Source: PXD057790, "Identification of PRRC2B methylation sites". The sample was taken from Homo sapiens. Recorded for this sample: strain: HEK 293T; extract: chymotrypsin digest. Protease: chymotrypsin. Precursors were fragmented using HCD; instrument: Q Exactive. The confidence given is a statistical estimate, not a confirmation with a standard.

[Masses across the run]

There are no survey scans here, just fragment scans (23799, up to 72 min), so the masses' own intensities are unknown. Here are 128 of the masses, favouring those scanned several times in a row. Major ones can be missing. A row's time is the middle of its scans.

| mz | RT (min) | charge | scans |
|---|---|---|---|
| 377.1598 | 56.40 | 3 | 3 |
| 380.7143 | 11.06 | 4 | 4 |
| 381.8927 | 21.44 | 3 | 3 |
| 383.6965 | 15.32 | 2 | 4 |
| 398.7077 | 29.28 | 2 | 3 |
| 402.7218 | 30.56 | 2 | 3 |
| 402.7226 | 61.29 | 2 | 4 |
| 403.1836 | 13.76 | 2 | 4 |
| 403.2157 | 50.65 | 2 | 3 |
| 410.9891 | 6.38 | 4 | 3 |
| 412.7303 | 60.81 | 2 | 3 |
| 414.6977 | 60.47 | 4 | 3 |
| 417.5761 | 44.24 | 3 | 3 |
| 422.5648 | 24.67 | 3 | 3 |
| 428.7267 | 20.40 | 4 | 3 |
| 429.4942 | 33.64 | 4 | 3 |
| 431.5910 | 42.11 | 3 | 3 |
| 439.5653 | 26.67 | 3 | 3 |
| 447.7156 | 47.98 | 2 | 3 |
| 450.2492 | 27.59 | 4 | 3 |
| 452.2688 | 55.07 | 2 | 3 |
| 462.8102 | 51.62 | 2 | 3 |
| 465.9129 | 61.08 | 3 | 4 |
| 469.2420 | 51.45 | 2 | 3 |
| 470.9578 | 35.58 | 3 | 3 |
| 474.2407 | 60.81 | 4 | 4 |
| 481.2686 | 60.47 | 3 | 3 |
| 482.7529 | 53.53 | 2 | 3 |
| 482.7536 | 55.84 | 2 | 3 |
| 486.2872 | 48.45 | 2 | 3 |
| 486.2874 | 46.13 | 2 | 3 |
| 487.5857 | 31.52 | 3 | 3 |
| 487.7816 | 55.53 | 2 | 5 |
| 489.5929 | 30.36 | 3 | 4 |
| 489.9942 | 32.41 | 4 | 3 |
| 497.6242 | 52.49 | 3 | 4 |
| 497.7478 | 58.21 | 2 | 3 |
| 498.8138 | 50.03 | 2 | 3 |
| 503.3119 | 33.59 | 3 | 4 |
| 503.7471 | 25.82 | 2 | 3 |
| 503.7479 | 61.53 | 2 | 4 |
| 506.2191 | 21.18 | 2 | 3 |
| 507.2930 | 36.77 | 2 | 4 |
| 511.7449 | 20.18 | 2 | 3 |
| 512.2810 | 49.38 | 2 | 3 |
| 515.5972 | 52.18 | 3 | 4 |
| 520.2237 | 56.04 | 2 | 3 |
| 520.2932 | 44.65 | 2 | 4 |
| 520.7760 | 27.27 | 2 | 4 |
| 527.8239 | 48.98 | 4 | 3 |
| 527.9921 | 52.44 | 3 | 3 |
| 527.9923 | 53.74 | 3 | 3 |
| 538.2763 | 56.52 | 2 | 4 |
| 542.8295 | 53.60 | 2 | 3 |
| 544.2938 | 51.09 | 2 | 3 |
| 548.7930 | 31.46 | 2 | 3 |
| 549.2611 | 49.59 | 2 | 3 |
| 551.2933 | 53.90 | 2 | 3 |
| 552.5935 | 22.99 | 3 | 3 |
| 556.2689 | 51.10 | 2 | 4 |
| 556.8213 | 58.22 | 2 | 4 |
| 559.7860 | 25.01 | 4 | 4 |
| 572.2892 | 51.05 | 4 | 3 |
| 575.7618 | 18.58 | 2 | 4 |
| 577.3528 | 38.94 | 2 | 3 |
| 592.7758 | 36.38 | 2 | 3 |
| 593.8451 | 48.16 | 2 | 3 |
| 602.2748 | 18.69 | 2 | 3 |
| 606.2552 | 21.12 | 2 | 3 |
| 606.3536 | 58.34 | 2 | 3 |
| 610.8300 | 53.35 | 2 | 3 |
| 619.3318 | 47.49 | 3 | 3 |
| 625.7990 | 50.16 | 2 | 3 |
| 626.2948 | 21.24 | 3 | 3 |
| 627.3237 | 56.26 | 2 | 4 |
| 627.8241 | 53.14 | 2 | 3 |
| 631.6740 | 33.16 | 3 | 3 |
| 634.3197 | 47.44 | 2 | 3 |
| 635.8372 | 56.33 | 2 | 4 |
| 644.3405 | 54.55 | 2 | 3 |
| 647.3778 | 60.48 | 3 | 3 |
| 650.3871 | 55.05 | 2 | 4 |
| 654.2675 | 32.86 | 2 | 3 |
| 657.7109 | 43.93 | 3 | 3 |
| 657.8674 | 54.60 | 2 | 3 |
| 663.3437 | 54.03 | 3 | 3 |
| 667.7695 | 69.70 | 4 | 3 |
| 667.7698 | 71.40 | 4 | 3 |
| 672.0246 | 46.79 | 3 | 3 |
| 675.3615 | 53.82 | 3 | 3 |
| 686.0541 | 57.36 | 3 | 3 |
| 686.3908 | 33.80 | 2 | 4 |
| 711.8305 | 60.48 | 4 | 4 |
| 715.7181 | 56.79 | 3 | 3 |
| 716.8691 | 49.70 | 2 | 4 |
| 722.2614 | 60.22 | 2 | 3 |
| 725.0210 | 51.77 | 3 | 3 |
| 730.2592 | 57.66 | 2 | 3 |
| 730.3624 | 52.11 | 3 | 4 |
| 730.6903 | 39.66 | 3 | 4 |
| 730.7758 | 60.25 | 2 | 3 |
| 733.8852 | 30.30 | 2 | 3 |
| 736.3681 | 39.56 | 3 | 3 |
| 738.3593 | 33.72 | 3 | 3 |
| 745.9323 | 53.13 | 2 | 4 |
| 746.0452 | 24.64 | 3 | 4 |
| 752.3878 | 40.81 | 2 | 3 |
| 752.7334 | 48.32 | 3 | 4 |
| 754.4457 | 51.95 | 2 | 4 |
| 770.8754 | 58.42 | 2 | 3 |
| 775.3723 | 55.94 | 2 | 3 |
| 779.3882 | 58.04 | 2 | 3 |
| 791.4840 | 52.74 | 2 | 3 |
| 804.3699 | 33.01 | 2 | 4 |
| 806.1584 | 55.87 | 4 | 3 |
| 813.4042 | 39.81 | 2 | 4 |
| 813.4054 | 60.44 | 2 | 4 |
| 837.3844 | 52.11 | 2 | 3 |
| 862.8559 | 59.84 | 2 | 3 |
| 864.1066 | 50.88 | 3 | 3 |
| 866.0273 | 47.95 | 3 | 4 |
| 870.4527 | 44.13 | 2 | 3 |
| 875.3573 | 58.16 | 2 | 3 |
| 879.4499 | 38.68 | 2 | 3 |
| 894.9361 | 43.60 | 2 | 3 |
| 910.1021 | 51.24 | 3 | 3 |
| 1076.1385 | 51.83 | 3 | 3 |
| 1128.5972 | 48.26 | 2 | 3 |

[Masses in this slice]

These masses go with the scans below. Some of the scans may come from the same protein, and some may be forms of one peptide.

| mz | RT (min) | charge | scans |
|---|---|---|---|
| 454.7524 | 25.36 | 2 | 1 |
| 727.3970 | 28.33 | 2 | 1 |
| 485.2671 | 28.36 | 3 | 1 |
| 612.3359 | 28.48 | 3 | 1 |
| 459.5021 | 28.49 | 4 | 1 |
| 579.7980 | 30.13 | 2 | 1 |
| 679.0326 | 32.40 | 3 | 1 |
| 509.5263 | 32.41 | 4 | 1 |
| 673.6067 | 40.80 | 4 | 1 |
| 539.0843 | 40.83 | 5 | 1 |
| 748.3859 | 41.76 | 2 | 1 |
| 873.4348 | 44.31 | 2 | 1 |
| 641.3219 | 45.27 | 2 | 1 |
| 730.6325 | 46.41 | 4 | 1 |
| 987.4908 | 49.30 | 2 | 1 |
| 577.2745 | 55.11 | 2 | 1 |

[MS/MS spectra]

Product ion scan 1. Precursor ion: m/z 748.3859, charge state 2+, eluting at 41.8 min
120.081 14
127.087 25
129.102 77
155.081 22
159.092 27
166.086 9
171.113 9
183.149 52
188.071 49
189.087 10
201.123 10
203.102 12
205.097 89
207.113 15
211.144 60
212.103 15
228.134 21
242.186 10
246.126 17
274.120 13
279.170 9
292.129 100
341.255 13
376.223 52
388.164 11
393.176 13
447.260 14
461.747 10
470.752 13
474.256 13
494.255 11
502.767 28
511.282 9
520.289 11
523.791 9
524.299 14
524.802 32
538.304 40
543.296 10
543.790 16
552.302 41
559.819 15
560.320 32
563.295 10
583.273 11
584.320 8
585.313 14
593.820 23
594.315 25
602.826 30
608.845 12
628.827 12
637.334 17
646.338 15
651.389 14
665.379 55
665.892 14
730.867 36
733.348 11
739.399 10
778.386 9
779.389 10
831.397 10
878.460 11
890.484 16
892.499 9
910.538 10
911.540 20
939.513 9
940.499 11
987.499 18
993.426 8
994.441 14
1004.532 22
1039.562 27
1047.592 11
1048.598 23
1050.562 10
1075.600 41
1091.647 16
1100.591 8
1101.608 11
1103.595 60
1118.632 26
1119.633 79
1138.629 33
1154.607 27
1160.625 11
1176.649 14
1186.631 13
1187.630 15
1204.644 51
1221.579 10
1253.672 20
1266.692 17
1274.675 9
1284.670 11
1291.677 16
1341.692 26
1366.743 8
Likeliest peptide: GPGPSLRPQNVTSW (0.99)
Annotated peaks:
a2: 127.087
b2: 155.081
Imm-W: 159.092
y1: 205.097
b3: 212.103
y2-H2O: 274.120
y2: 292.129
y3: 393.176
y8++: 494.255
b10++: 502.767
b11-H2O++: 543.296
b11-NH3++: 543.790
b11++: 552.302
b12-H2O++: 593.820
y10++: 594.315
b12++: 602.826
b13-H2O++: 637.334
b13++: 646.338
b7: 665.379
y7: 831.397
b9: 890.484
y8: 987.499
b10: 1004.532
a11: 1075.600
y9: 1100.591
b11: 1103.595
a12: 1176.649
b12-H2O: 1186.631
b12-H2O 13C: 1187.630
b12: 1204.644
y11: 1284.670
b13: 1291.677
y12: 1341.692

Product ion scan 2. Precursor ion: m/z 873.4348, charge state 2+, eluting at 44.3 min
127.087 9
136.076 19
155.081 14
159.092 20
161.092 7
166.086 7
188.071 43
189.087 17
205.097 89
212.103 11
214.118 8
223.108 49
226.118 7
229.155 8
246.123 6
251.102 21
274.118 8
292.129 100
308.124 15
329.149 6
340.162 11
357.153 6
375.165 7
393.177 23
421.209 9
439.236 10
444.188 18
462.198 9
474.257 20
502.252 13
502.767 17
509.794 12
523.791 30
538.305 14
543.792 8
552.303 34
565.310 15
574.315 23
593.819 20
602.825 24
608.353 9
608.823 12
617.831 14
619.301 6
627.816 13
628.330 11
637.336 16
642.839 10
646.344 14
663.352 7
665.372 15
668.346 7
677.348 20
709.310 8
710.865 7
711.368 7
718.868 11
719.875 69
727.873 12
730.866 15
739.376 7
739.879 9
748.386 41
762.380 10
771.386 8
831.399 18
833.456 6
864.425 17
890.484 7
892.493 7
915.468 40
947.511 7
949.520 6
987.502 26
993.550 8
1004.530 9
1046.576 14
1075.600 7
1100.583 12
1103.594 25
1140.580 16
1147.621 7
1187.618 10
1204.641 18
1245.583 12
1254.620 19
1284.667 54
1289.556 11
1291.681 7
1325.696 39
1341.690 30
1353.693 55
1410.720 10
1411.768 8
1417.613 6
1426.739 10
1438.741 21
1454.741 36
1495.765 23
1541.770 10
Against scan 1, the neutral mass is about 250.10 Da heavier. Shared peaks include that scan's y1, y2, y3, y7, y8, y9, y11 and y12. Moved by the same mass, divided by the ion's charge: scan 1's b3 to 462.198 (b5 here), b7 to 915.468 (b9 here), b9 to 1140.580 (b11 here), b10 to 1254.620 (b12 here), b10++ to 627.816 (b12++ here).
Likeliest peptide: SYGPGPSLRPQNVTSW (0.99)
Annotated peaks:
internal-GP-CO: 127.087
Imm-Y: 136.076
internal-GP: 155.081
Imm-W: 159.092
internal-TS-CO: 161.092
internal-TS: 189.087
y1: 205.097
internal-GPG: 212.103
internal-NV: 214.118
a2: 223.108
internal-PQ: 226.118
b2: 251.102
y2-H2O: 274.118
y2: 292.129
b3: 308.124
internal-PQN: 340.162
y3-H2O: 375.165
y3: 393.177
b5-H2O: 444.188
b5: 462.198
internal-PGPSLR: 608.353
b12-NH3++: 619.301
b12++: 627.816
y11++: 642.839
b13-H2O++: 668.346
b13++: 677.348
y13-H2O++: 710.865
y13-NH3++: 711.368
b14-H2O++: 718.868
y13++: 719.875
b14++: 727.873
y14-H2O++: 739.376
y14-NH3++: 739.879
y14++: 748.386
b15-H2O++: 762.380
b15++: 771.386
y7: 831.399
parent-H2O++: 864.425
b9: 915.468
y8: 987.502
y9: 1100.583
b11: 1140.580
y10: 1187.618
b12: 1254.620
y11: 1284.667
a13: 1325.696
y12: 1341.690
b13: 1353.693
a14: 1426.739
y13: 1438.741
b14: 1454.741
y14: 1495.765
b15: 1541.770

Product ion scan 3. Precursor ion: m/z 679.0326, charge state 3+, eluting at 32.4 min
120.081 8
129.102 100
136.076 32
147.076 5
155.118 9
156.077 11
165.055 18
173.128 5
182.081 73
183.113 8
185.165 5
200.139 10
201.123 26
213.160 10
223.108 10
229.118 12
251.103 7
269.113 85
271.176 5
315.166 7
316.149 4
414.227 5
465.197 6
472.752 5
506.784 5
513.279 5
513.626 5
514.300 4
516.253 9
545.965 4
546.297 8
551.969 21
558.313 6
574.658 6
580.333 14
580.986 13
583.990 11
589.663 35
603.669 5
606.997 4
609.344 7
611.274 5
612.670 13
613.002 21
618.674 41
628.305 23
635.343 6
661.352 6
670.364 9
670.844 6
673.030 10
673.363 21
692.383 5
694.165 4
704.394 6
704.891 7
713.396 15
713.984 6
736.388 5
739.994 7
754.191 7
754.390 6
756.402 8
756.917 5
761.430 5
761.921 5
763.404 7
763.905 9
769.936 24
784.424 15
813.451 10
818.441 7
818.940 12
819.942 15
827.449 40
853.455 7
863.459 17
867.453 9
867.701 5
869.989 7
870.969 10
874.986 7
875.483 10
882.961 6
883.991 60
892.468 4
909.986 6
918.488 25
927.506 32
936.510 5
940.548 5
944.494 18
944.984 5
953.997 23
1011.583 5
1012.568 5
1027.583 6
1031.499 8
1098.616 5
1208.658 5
Likeliest peptide: KAAGGQDKAGKEKGVLDLSY (0.99)
Annotated peaks:
Imm-Y: 136.076
internal-LS-CO: 173.128
y1: 182.081
b2-NH3: 183.113
internal-VL-CO: 185.165
b2: 200.139
internal-LS: 201.123
internal-VL: 213.160
internal-LD: 229.118
y2-H2O: 251.103
y2: 269.113
b3: 271.176
internal-DKA: 315.166
internal-DLS: 316.149
b9++: 414.227
b11++: 506.784
b6: 513.279
b7-NH3: 611.274
b7: 628.305
b13++: 635.343
parent-H2O+++: 673.030
parent-NH3+++: 673.363
y13++: 704.394
y13++ 13C: 704.891
b15++: 713.396
b8: 756.402
b16-NH3++: 761.430
b16++: 769.936
b17-H2O++: 818.441
b17-NH3++: 818.940
b18-H2O++: 874.986
b18-NH3++: 875.483
y17++: 882.961
b18++: 883.991
y18++: 918.488
b19++: 927.506
y19-H2O++: 944.984
y19++: 953.997
y11: 1208.658

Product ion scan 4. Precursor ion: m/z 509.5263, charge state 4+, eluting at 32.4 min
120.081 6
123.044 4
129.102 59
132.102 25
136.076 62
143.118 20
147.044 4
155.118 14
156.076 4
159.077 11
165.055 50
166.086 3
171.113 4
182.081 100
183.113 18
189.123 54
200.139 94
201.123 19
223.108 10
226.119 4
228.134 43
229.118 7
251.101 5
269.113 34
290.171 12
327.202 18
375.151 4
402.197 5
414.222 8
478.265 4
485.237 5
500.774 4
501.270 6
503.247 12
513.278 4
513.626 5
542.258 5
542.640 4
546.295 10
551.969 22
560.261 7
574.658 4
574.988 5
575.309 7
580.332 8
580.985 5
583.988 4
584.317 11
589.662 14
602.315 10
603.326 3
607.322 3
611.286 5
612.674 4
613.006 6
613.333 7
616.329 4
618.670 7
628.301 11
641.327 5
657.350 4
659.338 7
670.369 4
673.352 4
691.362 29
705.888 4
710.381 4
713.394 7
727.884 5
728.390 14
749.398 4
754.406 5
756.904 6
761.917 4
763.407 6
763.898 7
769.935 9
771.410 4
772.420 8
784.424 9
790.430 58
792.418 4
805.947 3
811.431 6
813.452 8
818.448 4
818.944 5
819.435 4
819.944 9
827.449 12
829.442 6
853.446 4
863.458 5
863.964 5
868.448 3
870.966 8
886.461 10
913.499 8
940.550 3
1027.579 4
The same neutral mass as scan 3, in a different charge state and at about the same time. The peaks in common include scan 3's b2, b6, b7, b9++, b15++, b16++, y1 and y2.
Likeliest peptide: KAAGGQDKAGKEKGVLDLSY (0.90)
Annotated peaks:
Imm-Y: 136.076
y1: 182.081
b2-NH3: 183.113
b2: 200.139
y2-H2O: 251.101
y2: 269.113
b9++: 414.222
b6: 513.278
b16+++: 513.626
b17+++: 551.969
b18+++: 589.662
b19+++: 618.670
b7: 628.301
y6-H2O: 691.362
b15++: 713.394
b16++: 769.935
b17-H2O++: 818.448
b17-NH3++: 818.944
Probably co-isolated: NLVKDSATGL [z=2] - y1 132.102, y2 189.123, b2 228.134, y3 290.171, b3 327.202, b7 728.390, y8 790.430, b8 829.442, b9 886.461

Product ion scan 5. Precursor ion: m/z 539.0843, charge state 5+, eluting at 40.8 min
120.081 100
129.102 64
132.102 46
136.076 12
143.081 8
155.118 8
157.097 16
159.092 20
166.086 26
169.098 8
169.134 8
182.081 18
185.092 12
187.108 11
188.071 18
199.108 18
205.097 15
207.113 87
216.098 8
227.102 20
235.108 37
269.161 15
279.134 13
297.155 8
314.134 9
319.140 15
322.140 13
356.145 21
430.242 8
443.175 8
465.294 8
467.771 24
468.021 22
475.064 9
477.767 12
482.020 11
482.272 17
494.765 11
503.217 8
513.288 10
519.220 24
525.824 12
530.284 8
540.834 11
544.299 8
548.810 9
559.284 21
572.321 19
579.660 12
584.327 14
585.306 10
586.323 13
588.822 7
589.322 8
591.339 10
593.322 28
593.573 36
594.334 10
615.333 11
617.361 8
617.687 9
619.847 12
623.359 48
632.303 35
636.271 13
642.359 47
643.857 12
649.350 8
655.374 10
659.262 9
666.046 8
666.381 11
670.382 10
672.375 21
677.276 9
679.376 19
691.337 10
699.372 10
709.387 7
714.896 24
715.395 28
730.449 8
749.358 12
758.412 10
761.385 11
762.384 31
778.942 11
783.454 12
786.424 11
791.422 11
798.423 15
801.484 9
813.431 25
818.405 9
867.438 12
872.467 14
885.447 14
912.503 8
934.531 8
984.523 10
Likeliest peptide: SFSPEEFPTLKAAGGQDKAGKEKGVL (0.99)
Annotated peaks:
Imm-F: 120.081
y1: 132.102
a2: 207.113
b2: 235.108
internal-SPE: 314.134
b3: 322.140
internal-PEE: 356.145
internal-SPEE: 443.175
y9++: 465.294
internal-PEEF: 503.217
y19+++: 623.359
y13++: 643.857
b6-H2O: 659.262
y20+++: 672.375
b6: 677.276
y14++: 679.376
y15++: 714.896
y21+++: 715.395
y7: 730.449
y22+++: 758.412
y16++: 778.942
y8: 801.484
y19++: 934.531

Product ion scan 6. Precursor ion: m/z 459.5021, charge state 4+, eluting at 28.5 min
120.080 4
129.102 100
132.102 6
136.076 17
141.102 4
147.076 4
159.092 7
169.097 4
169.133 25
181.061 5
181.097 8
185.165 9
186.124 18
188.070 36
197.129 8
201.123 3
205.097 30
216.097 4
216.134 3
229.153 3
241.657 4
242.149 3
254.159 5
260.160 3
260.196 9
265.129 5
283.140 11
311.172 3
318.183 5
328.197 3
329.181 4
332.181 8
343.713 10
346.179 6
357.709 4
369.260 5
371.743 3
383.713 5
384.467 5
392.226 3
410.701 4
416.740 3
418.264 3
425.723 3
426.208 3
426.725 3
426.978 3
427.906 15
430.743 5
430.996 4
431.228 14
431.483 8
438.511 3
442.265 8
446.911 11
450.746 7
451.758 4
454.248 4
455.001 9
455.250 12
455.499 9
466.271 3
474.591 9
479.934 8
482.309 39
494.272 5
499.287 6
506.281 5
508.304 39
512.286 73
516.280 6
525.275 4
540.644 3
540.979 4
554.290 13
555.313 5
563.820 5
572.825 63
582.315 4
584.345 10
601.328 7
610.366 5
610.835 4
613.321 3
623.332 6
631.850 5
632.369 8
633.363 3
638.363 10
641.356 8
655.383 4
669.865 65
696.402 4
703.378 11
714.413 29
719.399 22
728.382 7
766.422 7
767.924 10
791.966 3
Likeliest peptide: N(deam)GKPVGHEGGLRGSSRLL (0.90)
Annotated peaks:
y1: 132.102
b3-H2O: 283.140
b7++: 346.179
y15++++: 384.467
b8++: 410.701
y12+++: 427.906
y17++++: 430.743
y17++++ 13C: 430.996
y13+++: 446.911
parent-H2O++++: 455.001
parent-NH3++++: 455.250
parent-NH3++++ 13C: 455.499
y14+++: 479.934
y10++: 508.304
y15+++: 512.286
b6: 554.290
y11-H2O++: 563.820
y11++: 572.825
y6: 632.369
y12++: 641.356
y13++: 669.865
y14++: 719.399
y15++: 767.924

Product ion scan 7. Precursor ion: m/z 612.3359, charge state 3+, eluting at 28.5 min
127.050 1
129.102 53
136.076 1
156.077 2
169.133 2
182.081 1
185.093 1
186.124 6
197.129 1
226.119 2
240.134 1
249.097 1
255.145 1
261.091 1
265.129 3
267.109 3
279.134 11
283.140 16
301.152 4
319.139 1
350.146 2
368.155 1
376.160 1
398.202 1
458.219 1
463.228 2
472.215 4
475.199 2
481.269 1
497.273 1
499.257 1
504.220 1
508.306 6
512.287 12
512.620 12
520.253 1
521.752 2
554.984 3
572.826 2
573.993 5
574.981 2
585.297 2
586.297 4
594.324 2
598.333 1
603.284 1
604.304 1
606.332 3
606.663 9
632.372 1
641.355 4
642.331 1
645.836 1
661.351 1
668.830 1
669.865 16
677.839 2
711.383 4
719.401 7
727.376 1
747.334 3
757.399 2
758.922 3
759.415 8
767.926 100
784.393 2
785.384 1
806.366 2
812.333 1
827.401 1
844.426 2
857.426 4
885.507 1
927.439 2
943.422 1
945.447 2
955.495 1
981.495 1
Same neutral mass as scan 6, in a different charge state and at about the same time. Recurring here: that scan's y6, y10++, y11++, y12++, y13++, y14++, y15++ and y15+++.
Likeliest peptide: N(deam)GKPVGHEGGLRGSSRLL (0.85)
Annotated peaks:
internal-PV-CO: 169.133
internal-GK: 186.124
internal-PV: 197.129
b5-H2O++: 240.134
internal-HE-H2O: 249.097
internal-HE: 267.109
b3-H2O: 283.140
b3: 301.152
b4: 398.202
b5: 497.273
y10++: 508.306
y15+++: 512.287
y15+++ 13C: 512.620
internal-PVGHE: 520.253
y16+++: 554.984
y11++: 572.826
y17+++: 573.993
parent-H2O+++: 606.332
parent-NH3+++: 606.663
y6: 632.372
y12++: 641.355
y13-NH3++: 661.351
y13++: 669.865
y14++: 719.401
y15-H2O++: 758.922
y15-NH3++: 759.415
y15++: 767.926

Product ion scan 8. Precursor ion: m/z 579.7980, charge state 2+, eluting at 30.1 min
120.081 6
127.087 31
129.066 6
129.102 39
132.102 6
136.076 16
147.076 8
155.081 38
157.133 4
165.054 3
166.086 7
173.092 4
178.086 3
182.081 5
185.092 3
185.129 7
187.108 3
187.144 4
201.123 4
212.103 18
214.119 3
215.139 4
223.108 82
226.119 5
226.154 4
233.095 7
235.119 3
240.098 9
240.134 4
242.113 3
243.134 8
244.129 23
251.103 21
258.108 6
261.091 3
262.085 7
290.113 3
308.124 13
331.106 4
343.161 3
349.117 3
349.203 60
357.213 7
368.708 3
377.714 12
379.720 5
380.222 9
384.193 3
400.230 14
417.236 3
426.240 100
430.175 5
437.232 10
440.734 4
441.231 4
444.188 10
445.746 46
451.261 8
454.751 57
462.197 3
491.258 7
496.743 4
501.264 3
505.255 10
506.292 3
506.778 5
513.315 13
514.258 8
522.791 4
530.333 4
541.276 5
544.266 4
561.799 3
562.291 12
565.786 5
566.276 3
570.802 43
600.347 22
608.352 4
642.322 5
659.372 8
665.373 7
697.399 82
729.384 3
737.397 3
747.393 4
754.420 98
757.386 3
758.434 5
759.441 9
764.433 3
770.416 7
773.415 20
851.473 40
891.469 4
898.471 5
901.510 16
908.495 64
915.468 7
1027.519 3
Compared with scan 2, the neutral mass is about 587.27 Da lighter. The peaks in common include scan 2's b2, b3, b5 and b9. Moved by the same mass: scan 2's y7 to 244.129 (y2 here), y8 to 400.230 (y3 here), y9 to 513.315 (y4 here), y10 to 600.347 (y5 here), y11 to 697.399 (y6 here).
Likeliest peptide: SYGPGPSLRPQ (0.99)
Annotated peaks:
internal-GP-CO: 127.087
y1-H2O: 129.066
Imm-Y: 136.076
y1: 147.076
internal-GP: 155.081
internal-PS: 185.092
internal-SL: 201.123
internal-GPG: 212.103
a2: 223.108
y2-H2O: 226.119
b2-H2O: 233.095
internal-GPS: 242.113
y2: 244.129
b2: 251.103
b3-H2O: 290.113
b3: 308.124
y6++: 349.203
y7-H2O++: 368.708
y7++: 377.714
y3: 400.230
y8-H2O++: 417.236
y8++: 426.240
b5-H2O: 444.188
y9-H2O++: 445.746
y9++: 454.751
b5: 462.197
y4: 513.315
y5: 600.347
internal-PGPSLR: 608.352
y6: 697.399
y7-NH3: 737.397
y7: 754.420
y8: 851.473
y9-NH3: 891.469
y9: 908.495
b9: 915.468

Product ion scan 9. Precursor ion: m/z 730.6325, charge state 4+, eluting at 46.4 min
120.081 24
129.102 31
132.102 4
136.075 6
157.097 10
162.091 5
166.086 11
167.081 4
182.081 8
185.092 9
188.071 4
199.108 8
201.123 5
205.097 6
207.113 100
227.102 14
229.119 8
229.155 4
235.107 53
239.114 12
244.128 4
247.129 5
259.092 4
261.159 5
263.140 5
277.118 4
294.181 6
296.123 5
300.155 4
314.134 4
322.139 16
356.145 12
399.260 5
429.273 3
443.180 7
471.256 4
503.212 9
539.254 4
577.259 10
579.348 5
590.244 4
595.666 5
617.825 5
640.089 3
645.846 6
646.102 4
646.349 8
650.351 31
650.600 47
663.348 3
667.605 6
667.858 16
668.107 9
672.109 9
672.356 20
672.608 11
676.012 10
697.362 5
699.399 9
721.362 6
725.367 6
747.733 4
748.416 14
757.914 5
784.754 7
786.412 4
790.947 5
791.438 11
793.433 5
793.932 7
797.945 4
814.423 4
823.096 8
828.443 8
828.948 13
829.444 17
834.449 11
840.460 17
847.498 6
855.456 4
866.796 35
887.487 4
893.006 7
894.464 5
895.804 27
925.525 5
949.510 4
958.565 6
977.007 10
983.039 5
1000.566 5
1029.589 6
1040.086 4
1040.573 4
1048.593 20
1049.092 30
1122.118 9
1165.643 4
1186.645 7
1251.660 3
Against scan 5, this peptide measures about 228.12 Da heavier. Shared peaks include that scan's b2, b3 and y1. Shifted by that mass, divided by the ion's charge: scan 5's y7 to 958.565 (y9 here), y8 to 1029.589 (y10 here), y9++ to 579.348 (y11++ here), y13++ to 757.914 (y15++ here), y14++ to 793.433 (y16++ here).
Likeliest peptide: SFSPEEFPTLKAAGGQDKAGKEKGVLDL (0.99)
Annotated peaks:
Imm-F: 120.081
y1: 132.102
a2: 207.113
y2-H2O: 229.119
b2: 235.107
y2: 247.129
internal-SPE-H2O: 296.123
internal-SPE: 314.134
b3: 322.139
internal-PEE: 356.145
internal-SPEE: 443.180
internal-PEEF: 503.212
y11++: 579.348
y18+++: 595.666
y25++++: 650.351
y25++++ 13C: 650.600
y26++++: 672.109
y26++++ 13C: 672.356
y26++++ 13C2: 672.608
y21+++: 699.399
y22+++: 748.416
y15++: 757.914
y23+++: 791.438
y16++: 793.433
y16++ 13C: 793.932
y17++: 828.948
y17++ 13C: 829.444
y24+++: 834.449
y25+++: 866.796
y18++: 893.006
y26+++: 895.804
y9: 958.565
y10: 1029.589
y21-NH3++: 1040.086
y21++: 1048.593
y21++ 13C: 1049.092
y22++: 1122.118
y23++: 1186.645

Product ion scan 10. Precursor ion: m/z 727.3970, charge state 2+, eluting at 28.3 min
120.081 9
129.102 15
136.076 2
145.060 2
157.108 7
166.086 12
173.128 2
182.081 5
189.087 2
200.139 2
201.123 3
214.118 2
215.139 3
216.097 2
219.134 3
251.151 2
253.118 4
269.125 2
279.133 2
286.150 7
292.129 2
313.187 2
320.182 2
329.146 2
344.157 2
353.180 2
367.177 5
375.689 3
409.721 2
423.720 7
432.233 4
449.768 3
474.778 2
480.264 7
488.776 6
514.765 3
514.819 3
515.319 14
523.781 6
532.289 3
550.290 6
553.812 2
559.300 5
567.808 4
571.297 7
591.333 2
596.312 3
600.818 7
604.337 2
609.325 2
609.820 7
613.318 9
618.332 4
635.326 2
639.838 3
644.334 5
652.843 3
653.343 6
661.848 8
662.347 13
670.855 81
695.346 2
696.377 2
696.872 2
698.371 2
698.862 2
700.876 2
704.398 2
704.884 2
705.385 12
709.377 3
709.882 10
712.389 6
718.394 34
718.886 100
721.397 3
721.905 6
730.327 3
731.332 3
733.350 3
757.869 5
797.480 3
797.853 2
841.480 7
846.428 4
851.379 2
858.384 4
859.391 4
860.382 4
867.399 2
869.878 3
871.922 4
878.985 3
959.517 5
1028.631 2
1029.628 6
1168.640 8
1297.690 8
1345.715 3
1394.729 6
Likeliest peptide: REGGGRHIISATSL (0.99)
Annotated peaks:
internal-TS: 189.087
y2-H2O: 201.123
y2: 219.134
internal-HI: 251.151
b2-NH3: 269.125
b2: 286.150
y3: 320.182
b7-NH3++: 367.177
b7++: 375.689
b8-NH3++: 423.720
b8++: 432.233
b9-NH3++: 480.264
b9++: 488.776
b10-NH3++: 523.781
b10++: 532.289
b11-NH3++: 559.300
b11++: 567.808
y6: 591.333
b12-H2O++: 609.325
b12-NH3++: 609.820
b6: 613.318
b12++: 618.332
b13-H2O++: 652.843
b13-NH3++: 653.343
b13++: 661.848
parent-H2O++: 718.394
parent-NH3++: 718.886
b7-NH3: 733.350
y8: 841.480
b8-NH3: 846.428
b9-NH3: 959.517
y12: 1168.640
y13: 1297.690

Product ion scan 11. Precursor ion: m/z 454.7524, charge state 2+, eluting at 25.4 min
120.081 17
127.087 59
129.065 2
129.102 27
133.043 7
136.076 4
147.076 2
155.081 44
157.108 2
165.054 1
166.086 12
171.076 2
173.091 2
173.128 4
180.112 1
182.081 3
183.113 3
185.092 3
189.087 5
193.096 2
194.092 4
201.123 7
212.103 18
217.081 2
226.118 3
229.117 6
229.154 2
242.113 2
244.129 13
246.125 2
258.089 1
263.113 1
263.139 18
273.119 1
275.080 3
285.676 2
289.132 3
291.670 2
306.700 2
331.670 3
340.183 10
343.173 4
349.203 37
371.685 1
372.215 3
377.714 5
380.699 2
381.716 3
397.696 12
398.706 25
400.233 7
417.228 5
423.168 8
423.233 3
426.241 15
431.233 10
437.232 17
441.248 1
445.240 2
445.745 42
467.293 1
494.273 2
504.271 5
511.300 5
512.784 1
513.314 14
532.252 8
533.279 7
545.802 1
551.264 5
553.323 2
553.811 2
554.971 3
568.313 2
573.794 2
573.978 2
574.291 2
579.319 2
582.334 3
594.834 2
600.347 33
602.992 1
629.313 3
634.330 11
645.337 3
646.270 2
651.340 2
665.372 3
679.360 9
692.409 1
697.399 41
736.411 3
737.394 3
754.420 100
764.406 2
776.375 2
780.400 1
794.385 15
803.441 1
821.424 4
Against scan 8, the neutral mass is about 250.09 Da lighter. Shared peaks include that scan's y3, y4, y5, y6, y6++, y7, y7++ and y8++. Moved by the same mass: that scan's b5 to 212.103 (b3 here), b9 to 665.372 (b7 here).
Likeliest peptide: GPGPSLRPQ (0.99)
Annotated peaks:
a2: 127.087
y1-H2O: 129.065
y1: 147.076
b2: 155.081
internal-SL-CO: 173.128
internal-SL-H2O: 183.113
internal-PS: 185.092
b3-H2O: 194.092
internal-SL: 201.123
b3: 212.103
y2-H2O: 226.118
internal-GPS: 242.113
y2: 244.129
y5-H2O++: 291.670
y6++: 349.203
y7++: 377.714
b8++: 381.716
y3: 400.233
y8++: 426.241
parent-H2O++: 445.745
y4: 513.314
y5-H2O: 582.334
y5: 600.347
b7: 665.372
y6: 697.399
y7-H2O: 736.411
y7-NH3: 737.394
y7: 754.420

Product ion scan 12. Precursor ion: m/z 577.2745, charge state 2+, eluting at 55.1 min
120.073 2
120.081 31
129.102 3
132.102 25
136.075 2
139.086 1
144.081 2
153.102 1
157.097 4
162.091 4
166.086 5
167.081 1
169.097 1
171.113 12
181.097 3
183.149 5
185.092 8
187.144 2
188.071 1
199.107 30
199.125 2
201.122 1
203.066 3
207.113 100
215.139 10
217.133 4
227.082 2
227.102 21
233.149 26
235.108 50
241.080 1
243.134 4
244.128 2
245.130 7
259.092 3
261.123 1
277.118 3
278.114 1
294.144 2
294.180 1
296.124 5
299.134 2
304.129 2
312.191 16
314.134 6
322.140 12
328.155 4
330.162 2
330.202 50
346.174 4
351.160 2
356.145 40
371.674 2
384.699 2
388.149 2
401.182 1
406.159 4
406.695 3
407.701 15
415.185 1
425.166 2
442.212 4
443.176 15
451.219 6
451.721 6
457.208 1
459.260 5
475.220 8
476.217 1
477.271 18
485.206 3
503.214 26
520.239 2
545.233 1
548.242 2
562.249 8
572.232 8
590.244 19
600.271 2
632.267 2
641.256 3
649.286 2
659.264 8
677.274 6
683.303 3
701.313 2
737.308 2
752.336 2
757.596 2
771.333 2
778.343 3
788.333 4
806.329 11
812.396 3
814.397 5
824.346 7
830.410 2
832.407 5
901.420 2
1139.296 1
Against scan 5, this peptide measures about 1537.85 Da lighter. Shared peaks include scan 5's b2, b3, b6 and y1.
Likeliest peptide: SFSPEEFPTL (0.99)
Annotated peaks:
Imm-F: 120.081
y1: 132.102
internal-SP-CO: 157.097
internal-SP-H2O: 167.081
internal-PT-CO: 171.113
internal-PT-H2O: 181.097
internal-SP: 185.092
internal-PT: 199.107
a2: 207.113
y2-H2O: 215.139
internal-FP-CO: 217.133
internal-PE: 227.102
y2: 233.149
b2: 235.108
internal-EE-H2O: 241.080
internal-FP: 245.130
internal-EE: 259.092
internal-EF: 277.118
a3: 294.144
internal-SPE-H2O: 296.124
b3-H2O: 304.129
y3-H2O: 312.191
internal-SPE: 314.134
b3: 322.140
y3: 330.202
internal-FPT: 346.174
internal-PEE: 356.145
internal-EEF-H2O: 388.149
b4-H2O: 401.182
internal-EEF: 406.159
internal-SPEE: 443.176
y4-H2O: 459.260
internal-EFPT: 475.220
y4: 477.271
internal-PEEF: 503.214
a6: 649.286
b6-H2O: 659.264
b6: 677.274
internal-PEEFPT: 701.313
b7-H2O: 806.329
y7-H2O: 814.397
b7: 824.346
y7: 832.407

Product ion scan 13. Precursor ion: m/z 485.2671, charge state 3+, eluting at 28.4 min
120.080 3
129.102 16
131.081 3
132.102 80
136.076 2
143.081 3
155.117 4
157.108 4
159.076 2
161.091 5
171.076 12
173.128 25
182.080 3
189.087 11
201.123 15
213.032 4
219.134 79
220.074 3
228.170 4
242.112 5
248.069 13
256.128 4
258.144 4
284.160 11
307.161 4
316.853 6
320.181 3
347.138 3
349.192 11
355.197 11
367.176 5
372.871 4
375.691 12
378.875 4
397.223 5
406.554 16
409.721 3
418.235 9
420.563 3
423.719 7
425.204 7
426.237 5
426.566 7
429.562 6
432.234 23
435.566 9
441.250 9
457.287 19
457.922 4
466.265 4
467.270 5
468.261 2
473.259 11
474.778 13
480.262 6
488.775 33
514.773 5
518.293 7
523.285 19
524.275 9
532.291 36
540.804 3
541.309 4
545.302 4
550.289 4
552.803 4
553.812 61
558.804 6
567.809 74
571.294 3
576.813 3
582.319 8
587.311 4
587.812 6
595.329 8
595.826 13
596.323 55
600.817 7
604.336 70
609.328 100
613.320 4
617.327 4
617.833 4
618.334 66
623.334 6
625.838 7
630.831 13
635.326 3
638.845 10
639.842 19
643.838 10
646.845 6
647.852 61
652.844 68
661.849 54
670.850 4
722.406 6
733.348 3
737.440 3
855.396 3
Same neutral mass as scan 10, in a different charge state and at about the same time. Shared peaks include scan 10's b8++, b9++, b10++, b11++, b12++, b13++, y2 and y3.
Likeliest peptide: REGGGRHIISATSL (0.99)
Annotated peaks:
internal-SA-CO: 131.081
y1: 132.102
internal-SA: 159.076
internal-TS-CO: 161.091
internal-TS-H2O: 171.076
internal-TS: 189.087
y2-H2O: 201.123
y2: 219.134
b6++: 307.161
y3: 320.181
b7-NH3++: 367.176
b7++: 375.691
b8-NH3++: 423.719
b8++: 432.234
b9-NH3++: 480.262
b9++: 488.775
b10-H2O++: 523.285
b10++: 532.291
b11-H2O++: 558.804
b11++: 567.809
b12-H2O++: 609.328
b6: 613.320
b12++: 618.334
b13-H2O++: 652.844
b13++: 661.849
b7-NH3: 733.348

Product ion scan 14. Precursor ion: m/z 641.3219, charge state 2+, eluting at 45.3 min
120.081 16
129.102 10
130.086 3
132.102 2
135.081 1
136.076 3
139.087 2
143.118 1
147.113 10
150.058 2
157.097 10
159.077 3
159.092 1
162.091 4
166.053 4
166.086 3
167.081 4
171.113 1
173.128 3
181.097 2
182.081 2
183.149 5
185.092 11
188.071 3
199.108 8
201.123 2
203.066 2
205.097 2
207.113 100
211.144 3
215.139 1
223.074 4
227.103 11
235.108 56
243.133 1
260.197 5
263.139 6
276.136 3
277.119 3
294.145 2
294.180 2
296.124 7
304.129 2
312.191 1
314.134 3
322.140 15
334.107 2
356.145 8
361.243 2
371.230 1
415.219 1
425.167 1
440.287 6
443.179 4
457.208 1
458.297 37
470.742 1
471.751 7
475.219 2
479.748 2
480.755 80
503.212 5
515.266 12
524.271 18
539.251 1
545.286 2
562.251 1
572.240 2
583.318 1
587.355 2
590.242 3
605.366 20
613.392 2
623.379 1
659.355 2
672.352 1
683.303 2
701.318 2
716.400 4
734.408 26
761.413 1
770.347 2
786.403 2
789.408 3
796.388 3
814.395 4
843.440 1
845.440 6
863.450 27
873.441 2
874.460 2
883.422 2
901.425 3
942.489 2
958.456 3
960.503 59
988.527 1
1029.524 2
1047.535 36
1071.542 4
Against scan 12, this peptide measures about 128.09 Da heavier. The peaks in common include that scan's b2 and b3. Shifted by that mass: that scan's y1 to 260.197 (y2 here), y2 to 361.243 (y3 here), y3 to 458.297 (y4 here), y4 to 605.366 (y5 here), y7 to 960.503 (y8 here).
Likeliest peptide: SFSPEEFPTLK (0.99)
Annotated peaks:
Imm-F: 120.081
y1-H2O: 129.102
y1-NH3: 130.086
y1: 147.113
internal-SP-CO: 157.097
internal-SP-H2O: 167.081
internal-PT-CO: 171.113
internal-PT-H2O: 181.097
internal-SP: 185.092
internal-PT: 199.108
a2: 207.113
internal-TL: 215.139
internal-PE: 227.103
b2: 235.108
y2: 260.197
internal-EF: 277.119
a3: 294.145
y5-H2O++: 294.180
internal-SPE-H2O: 296.124
b3-H2O: 304.129
internal-PTL: 312.191
internal-SPE: 314.134
b3: 322.140
internal-PEE: 356.145
y3: 361.243
y4-H2O: 440.287
internal-SPEE: 443.179
y4: 458.297
y8-H2O++: 471.751
internal-EFPT: 475.219
y8++: 480.755
internal-PEEF: 503.212
y9-H2O++: 515.266
y9++: 524.271
y5-H2O: 587.355
y5: 605.366
internal-PEEFPT: 701.318
y6-H2O: 716.400
y6: 734.408
y7-H2O: 845.440
y7: 863.450
y8-H2O: 942.489
y8: 960.503
y9-H2O: 1029.524
y9: 1047.535

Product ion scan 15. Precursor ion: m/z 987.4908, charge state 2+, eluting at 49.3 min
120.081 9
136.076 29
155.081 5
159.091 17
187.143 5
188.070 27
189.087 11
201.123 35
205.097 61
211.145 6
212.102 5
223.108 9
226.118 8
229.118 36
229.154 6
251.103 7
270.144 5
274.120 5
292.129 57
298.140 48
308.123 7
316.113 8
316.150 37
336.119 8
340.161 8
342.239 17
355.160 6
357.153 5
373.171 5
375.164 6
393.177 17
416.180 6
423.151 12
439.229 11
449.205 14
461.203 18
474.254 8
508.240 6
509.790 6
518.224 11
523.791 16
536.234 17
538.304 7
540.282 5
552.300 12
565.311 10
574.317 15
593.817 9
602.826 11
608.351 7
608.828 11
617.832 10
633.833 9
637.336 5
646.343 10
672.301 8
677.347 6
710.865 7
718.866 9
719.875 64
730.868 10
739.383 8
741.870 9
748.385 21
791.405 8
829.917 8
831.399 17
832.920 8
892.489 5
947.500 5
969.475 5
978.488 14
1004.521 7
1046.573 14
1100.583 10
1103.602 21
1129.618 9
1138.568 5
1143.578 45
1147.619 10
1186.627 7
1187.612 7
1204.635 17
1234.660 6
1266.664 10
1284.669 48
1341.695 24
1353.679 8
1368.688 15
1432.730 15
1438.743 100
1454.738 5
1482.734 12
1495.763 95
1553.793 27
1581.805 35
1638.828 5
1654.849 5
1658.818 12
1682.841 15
Relative to scan 2, the neutral mass is about 228.11 Da heavier. Recurring here: that scan's y9, y10, y11, y12, y13, y13++, y14 and y14++. Shifted by that mass, divided by the ion's charge: scan 2's b3 to 536.234 (b5 here), b9 to 1143.578 (b11 here), b11 to 1368.688 (b13 here), b12 to 1482.734 (b14 here), b12++ to 741.870 (b14++ here).
Likeliest peptide: DLSYGPGPSLRPQNVTSW (0.99)
Annotated peaks:
Imm-Y: 136.076
internal-GP: 155.081
Imm-W: 159.091
internal-TS: 189.087
a2: 201.123
y1: 205.097
internal-GPG: 212.102
internal-SY-CO: 223.108
internal-PQ: 226.118
b2: 229.118
internal-SY: 251.103
y2-H2O: 274.120
y2: 292.129
b3-H2O: 298.140
internal-SYG: 308.123
b3: 316.150
internal-PQN: 340.161
y3-H2O: 375.164
y3: 393.177
internal-PQNV: 439.229
b4-H2O: 461.203
a5: 508.240
b5-H2O: 518.224
b5: 536.234
internal-PGPSLR: 608.351
y11-H2O++: 633.833
b7-H2O: 672.301
y13-H2O++: 710.865
y13++: 719.875
y14-H2O++: 739.383
b14++: 741.870
y14++: 748.385
b15++: 791.405
y15++: 829.917
y7: 831.399
b16-H2O++: 832.920
b10-H2O: 969.475
parent-H2O++: 978.488
y9: 1100.583
b11: 1143.578
y10: 1187.612
y11-H2O: 1266.664
y11: 1284.669
y12: 1341.695
b13: 1368.688
y13: 1438.743
a14: 1454.738
b14: 1482.734
y14: 1495.763
b15: 1581.805
a16: 1654.849
y15: 1658.818
b16: 1682.841

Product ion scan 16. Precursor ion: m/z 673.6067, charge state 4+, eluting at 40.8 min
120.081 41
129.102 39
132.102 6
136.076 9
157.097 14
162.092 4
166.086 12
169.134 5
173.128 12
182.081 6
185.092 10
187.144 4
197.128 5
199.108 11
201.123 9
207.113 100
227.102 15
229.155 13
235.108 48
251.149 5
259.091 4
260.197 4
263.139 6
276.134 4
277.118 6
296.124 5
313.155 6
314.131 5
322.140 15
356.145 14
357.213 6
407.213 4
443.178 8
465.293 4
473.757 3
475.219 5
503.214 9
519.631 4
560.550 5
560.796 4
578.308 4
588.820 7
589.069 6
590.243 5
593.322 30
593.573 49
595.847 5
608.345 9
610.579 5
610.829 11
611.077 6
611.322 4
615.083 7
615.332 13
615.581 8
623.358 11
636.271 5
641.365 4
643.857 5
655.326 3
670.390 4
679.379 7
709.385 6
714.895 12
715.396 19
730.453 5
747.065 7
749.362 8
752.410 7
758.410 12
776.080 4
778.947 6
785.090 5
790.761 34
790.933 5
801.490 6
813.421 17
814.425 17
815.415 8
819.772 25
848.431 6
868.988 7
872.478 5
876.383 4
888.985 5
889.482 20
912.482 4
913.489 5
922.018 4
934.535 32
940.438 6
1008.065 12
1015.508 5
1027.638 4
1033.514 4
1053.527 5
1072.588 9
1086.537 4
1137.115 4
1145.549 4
The same neutral mass as scan 5, in a different charge state and at about the same time. Recurring here: that scan's y13++, y14++, y15++, y16++, y19++, y19+++, y21+++ and y22+++.
Likeliest peptide: SFSPEEFPTLKAAGGQDKAGKEKGVL (0.99)
Annotated peaks:
Imm-F: 120.081
internal-GV-CO: 129.102
y1: 132.102
internal-GV: 157.097
internal-SP: 185.092
internal-PT: 199.108
a2: 207.113
internal-PE: 227.102
b2: 235.108
internal-EE: 259.091
internal-EF: 277.118
b3: 322.140
internal-PEE: 356.145
y7-NH3++: 357.213
internal-SPEE: 443.178
y9++: 465.293
internal-EFPT: 475.219
internal-PEEF: 503.214
y16+++: 519.631
y23++++: 593.322
y23++++ 13C: 593.573
y24++++: 615.083
y24++++ 13C: 615.332
y24++++ 13C2: 615.581
y19+++: 623.358
y13++: 643.857
y14++: 679.379
y15++: 714.895
y21+++: 715.396
y7: 730.453
y22+++: 758.410
y16++: 778.947
y23+++: 790.761
y8: 801.490
y24+++: 819.772
y19++: 934.535
y20++: 1008.065
y21++: 1072.588
y22++: 1137.115

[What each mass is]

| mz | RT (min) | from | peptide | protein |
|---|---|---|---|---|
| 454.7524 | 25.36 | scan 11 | GPGPSLRPQ | PRRC2B (or a close relative) |
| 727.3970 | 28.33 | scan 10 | REGGGRHIISATSL | PRRC2B |
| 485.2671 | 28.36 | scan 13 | REGGGRHIISATSL | PRRC2B |
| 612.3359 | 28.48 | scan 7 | N(deam)GKPVGHEGGLRGSSRLL | PRRC2B |
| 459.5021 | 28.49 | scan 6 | N(deam)GKPVGHEGGLRGSSRLL | PRRC2B |
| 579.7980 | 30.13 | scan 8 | SYGPGPSLRPQ | PRRC2B |
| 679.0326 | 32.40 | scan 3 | KAAGGQDKAGKEKGVLDLSY | PRRC2B |
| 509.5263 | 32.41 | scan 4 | KAAGGQDKAGKEKGVLDLSY | PRRC2B |
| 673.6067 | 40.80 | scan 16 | SFSPEEFPTLKAAGGQDKAGKEKGVL | PRRC2B |
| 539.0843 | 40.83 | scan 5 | SFSPEEFPTLKAAGGQDKAGKEKGVL | PRRC2B |
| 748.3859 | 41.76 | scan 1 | GPGPSLRPQNVTSW | PRRC2B |
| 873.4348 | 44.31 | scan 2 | SYGPGPSLRPQNVTSW | PRRC2B |
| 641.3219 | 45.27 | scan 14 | SFSPEEFPTLK | PRRC2B |
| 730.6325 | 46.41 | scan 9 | SFSPEEFPTLKAAGGQDKAGKEKGVLDL | PRRC2B |
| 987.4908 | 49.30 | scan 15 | DLSYGPGPSLRPQNVTSW | PRRC2B |
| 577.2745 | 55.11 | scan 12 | SFSPEEFPTL | PRRC2B |

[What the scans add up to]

- Scans 1, 2, 3, 4, 5, 6, 7, 8, 9, 10, 11, 12, 13, 14, 15 and 16: 12 peptides of Protein PRRC2B (PRRC2B, Q5JSZ5). These scans cover residues 148-223 of its 2229 residues. 1 of the peptides could also come from a close relative.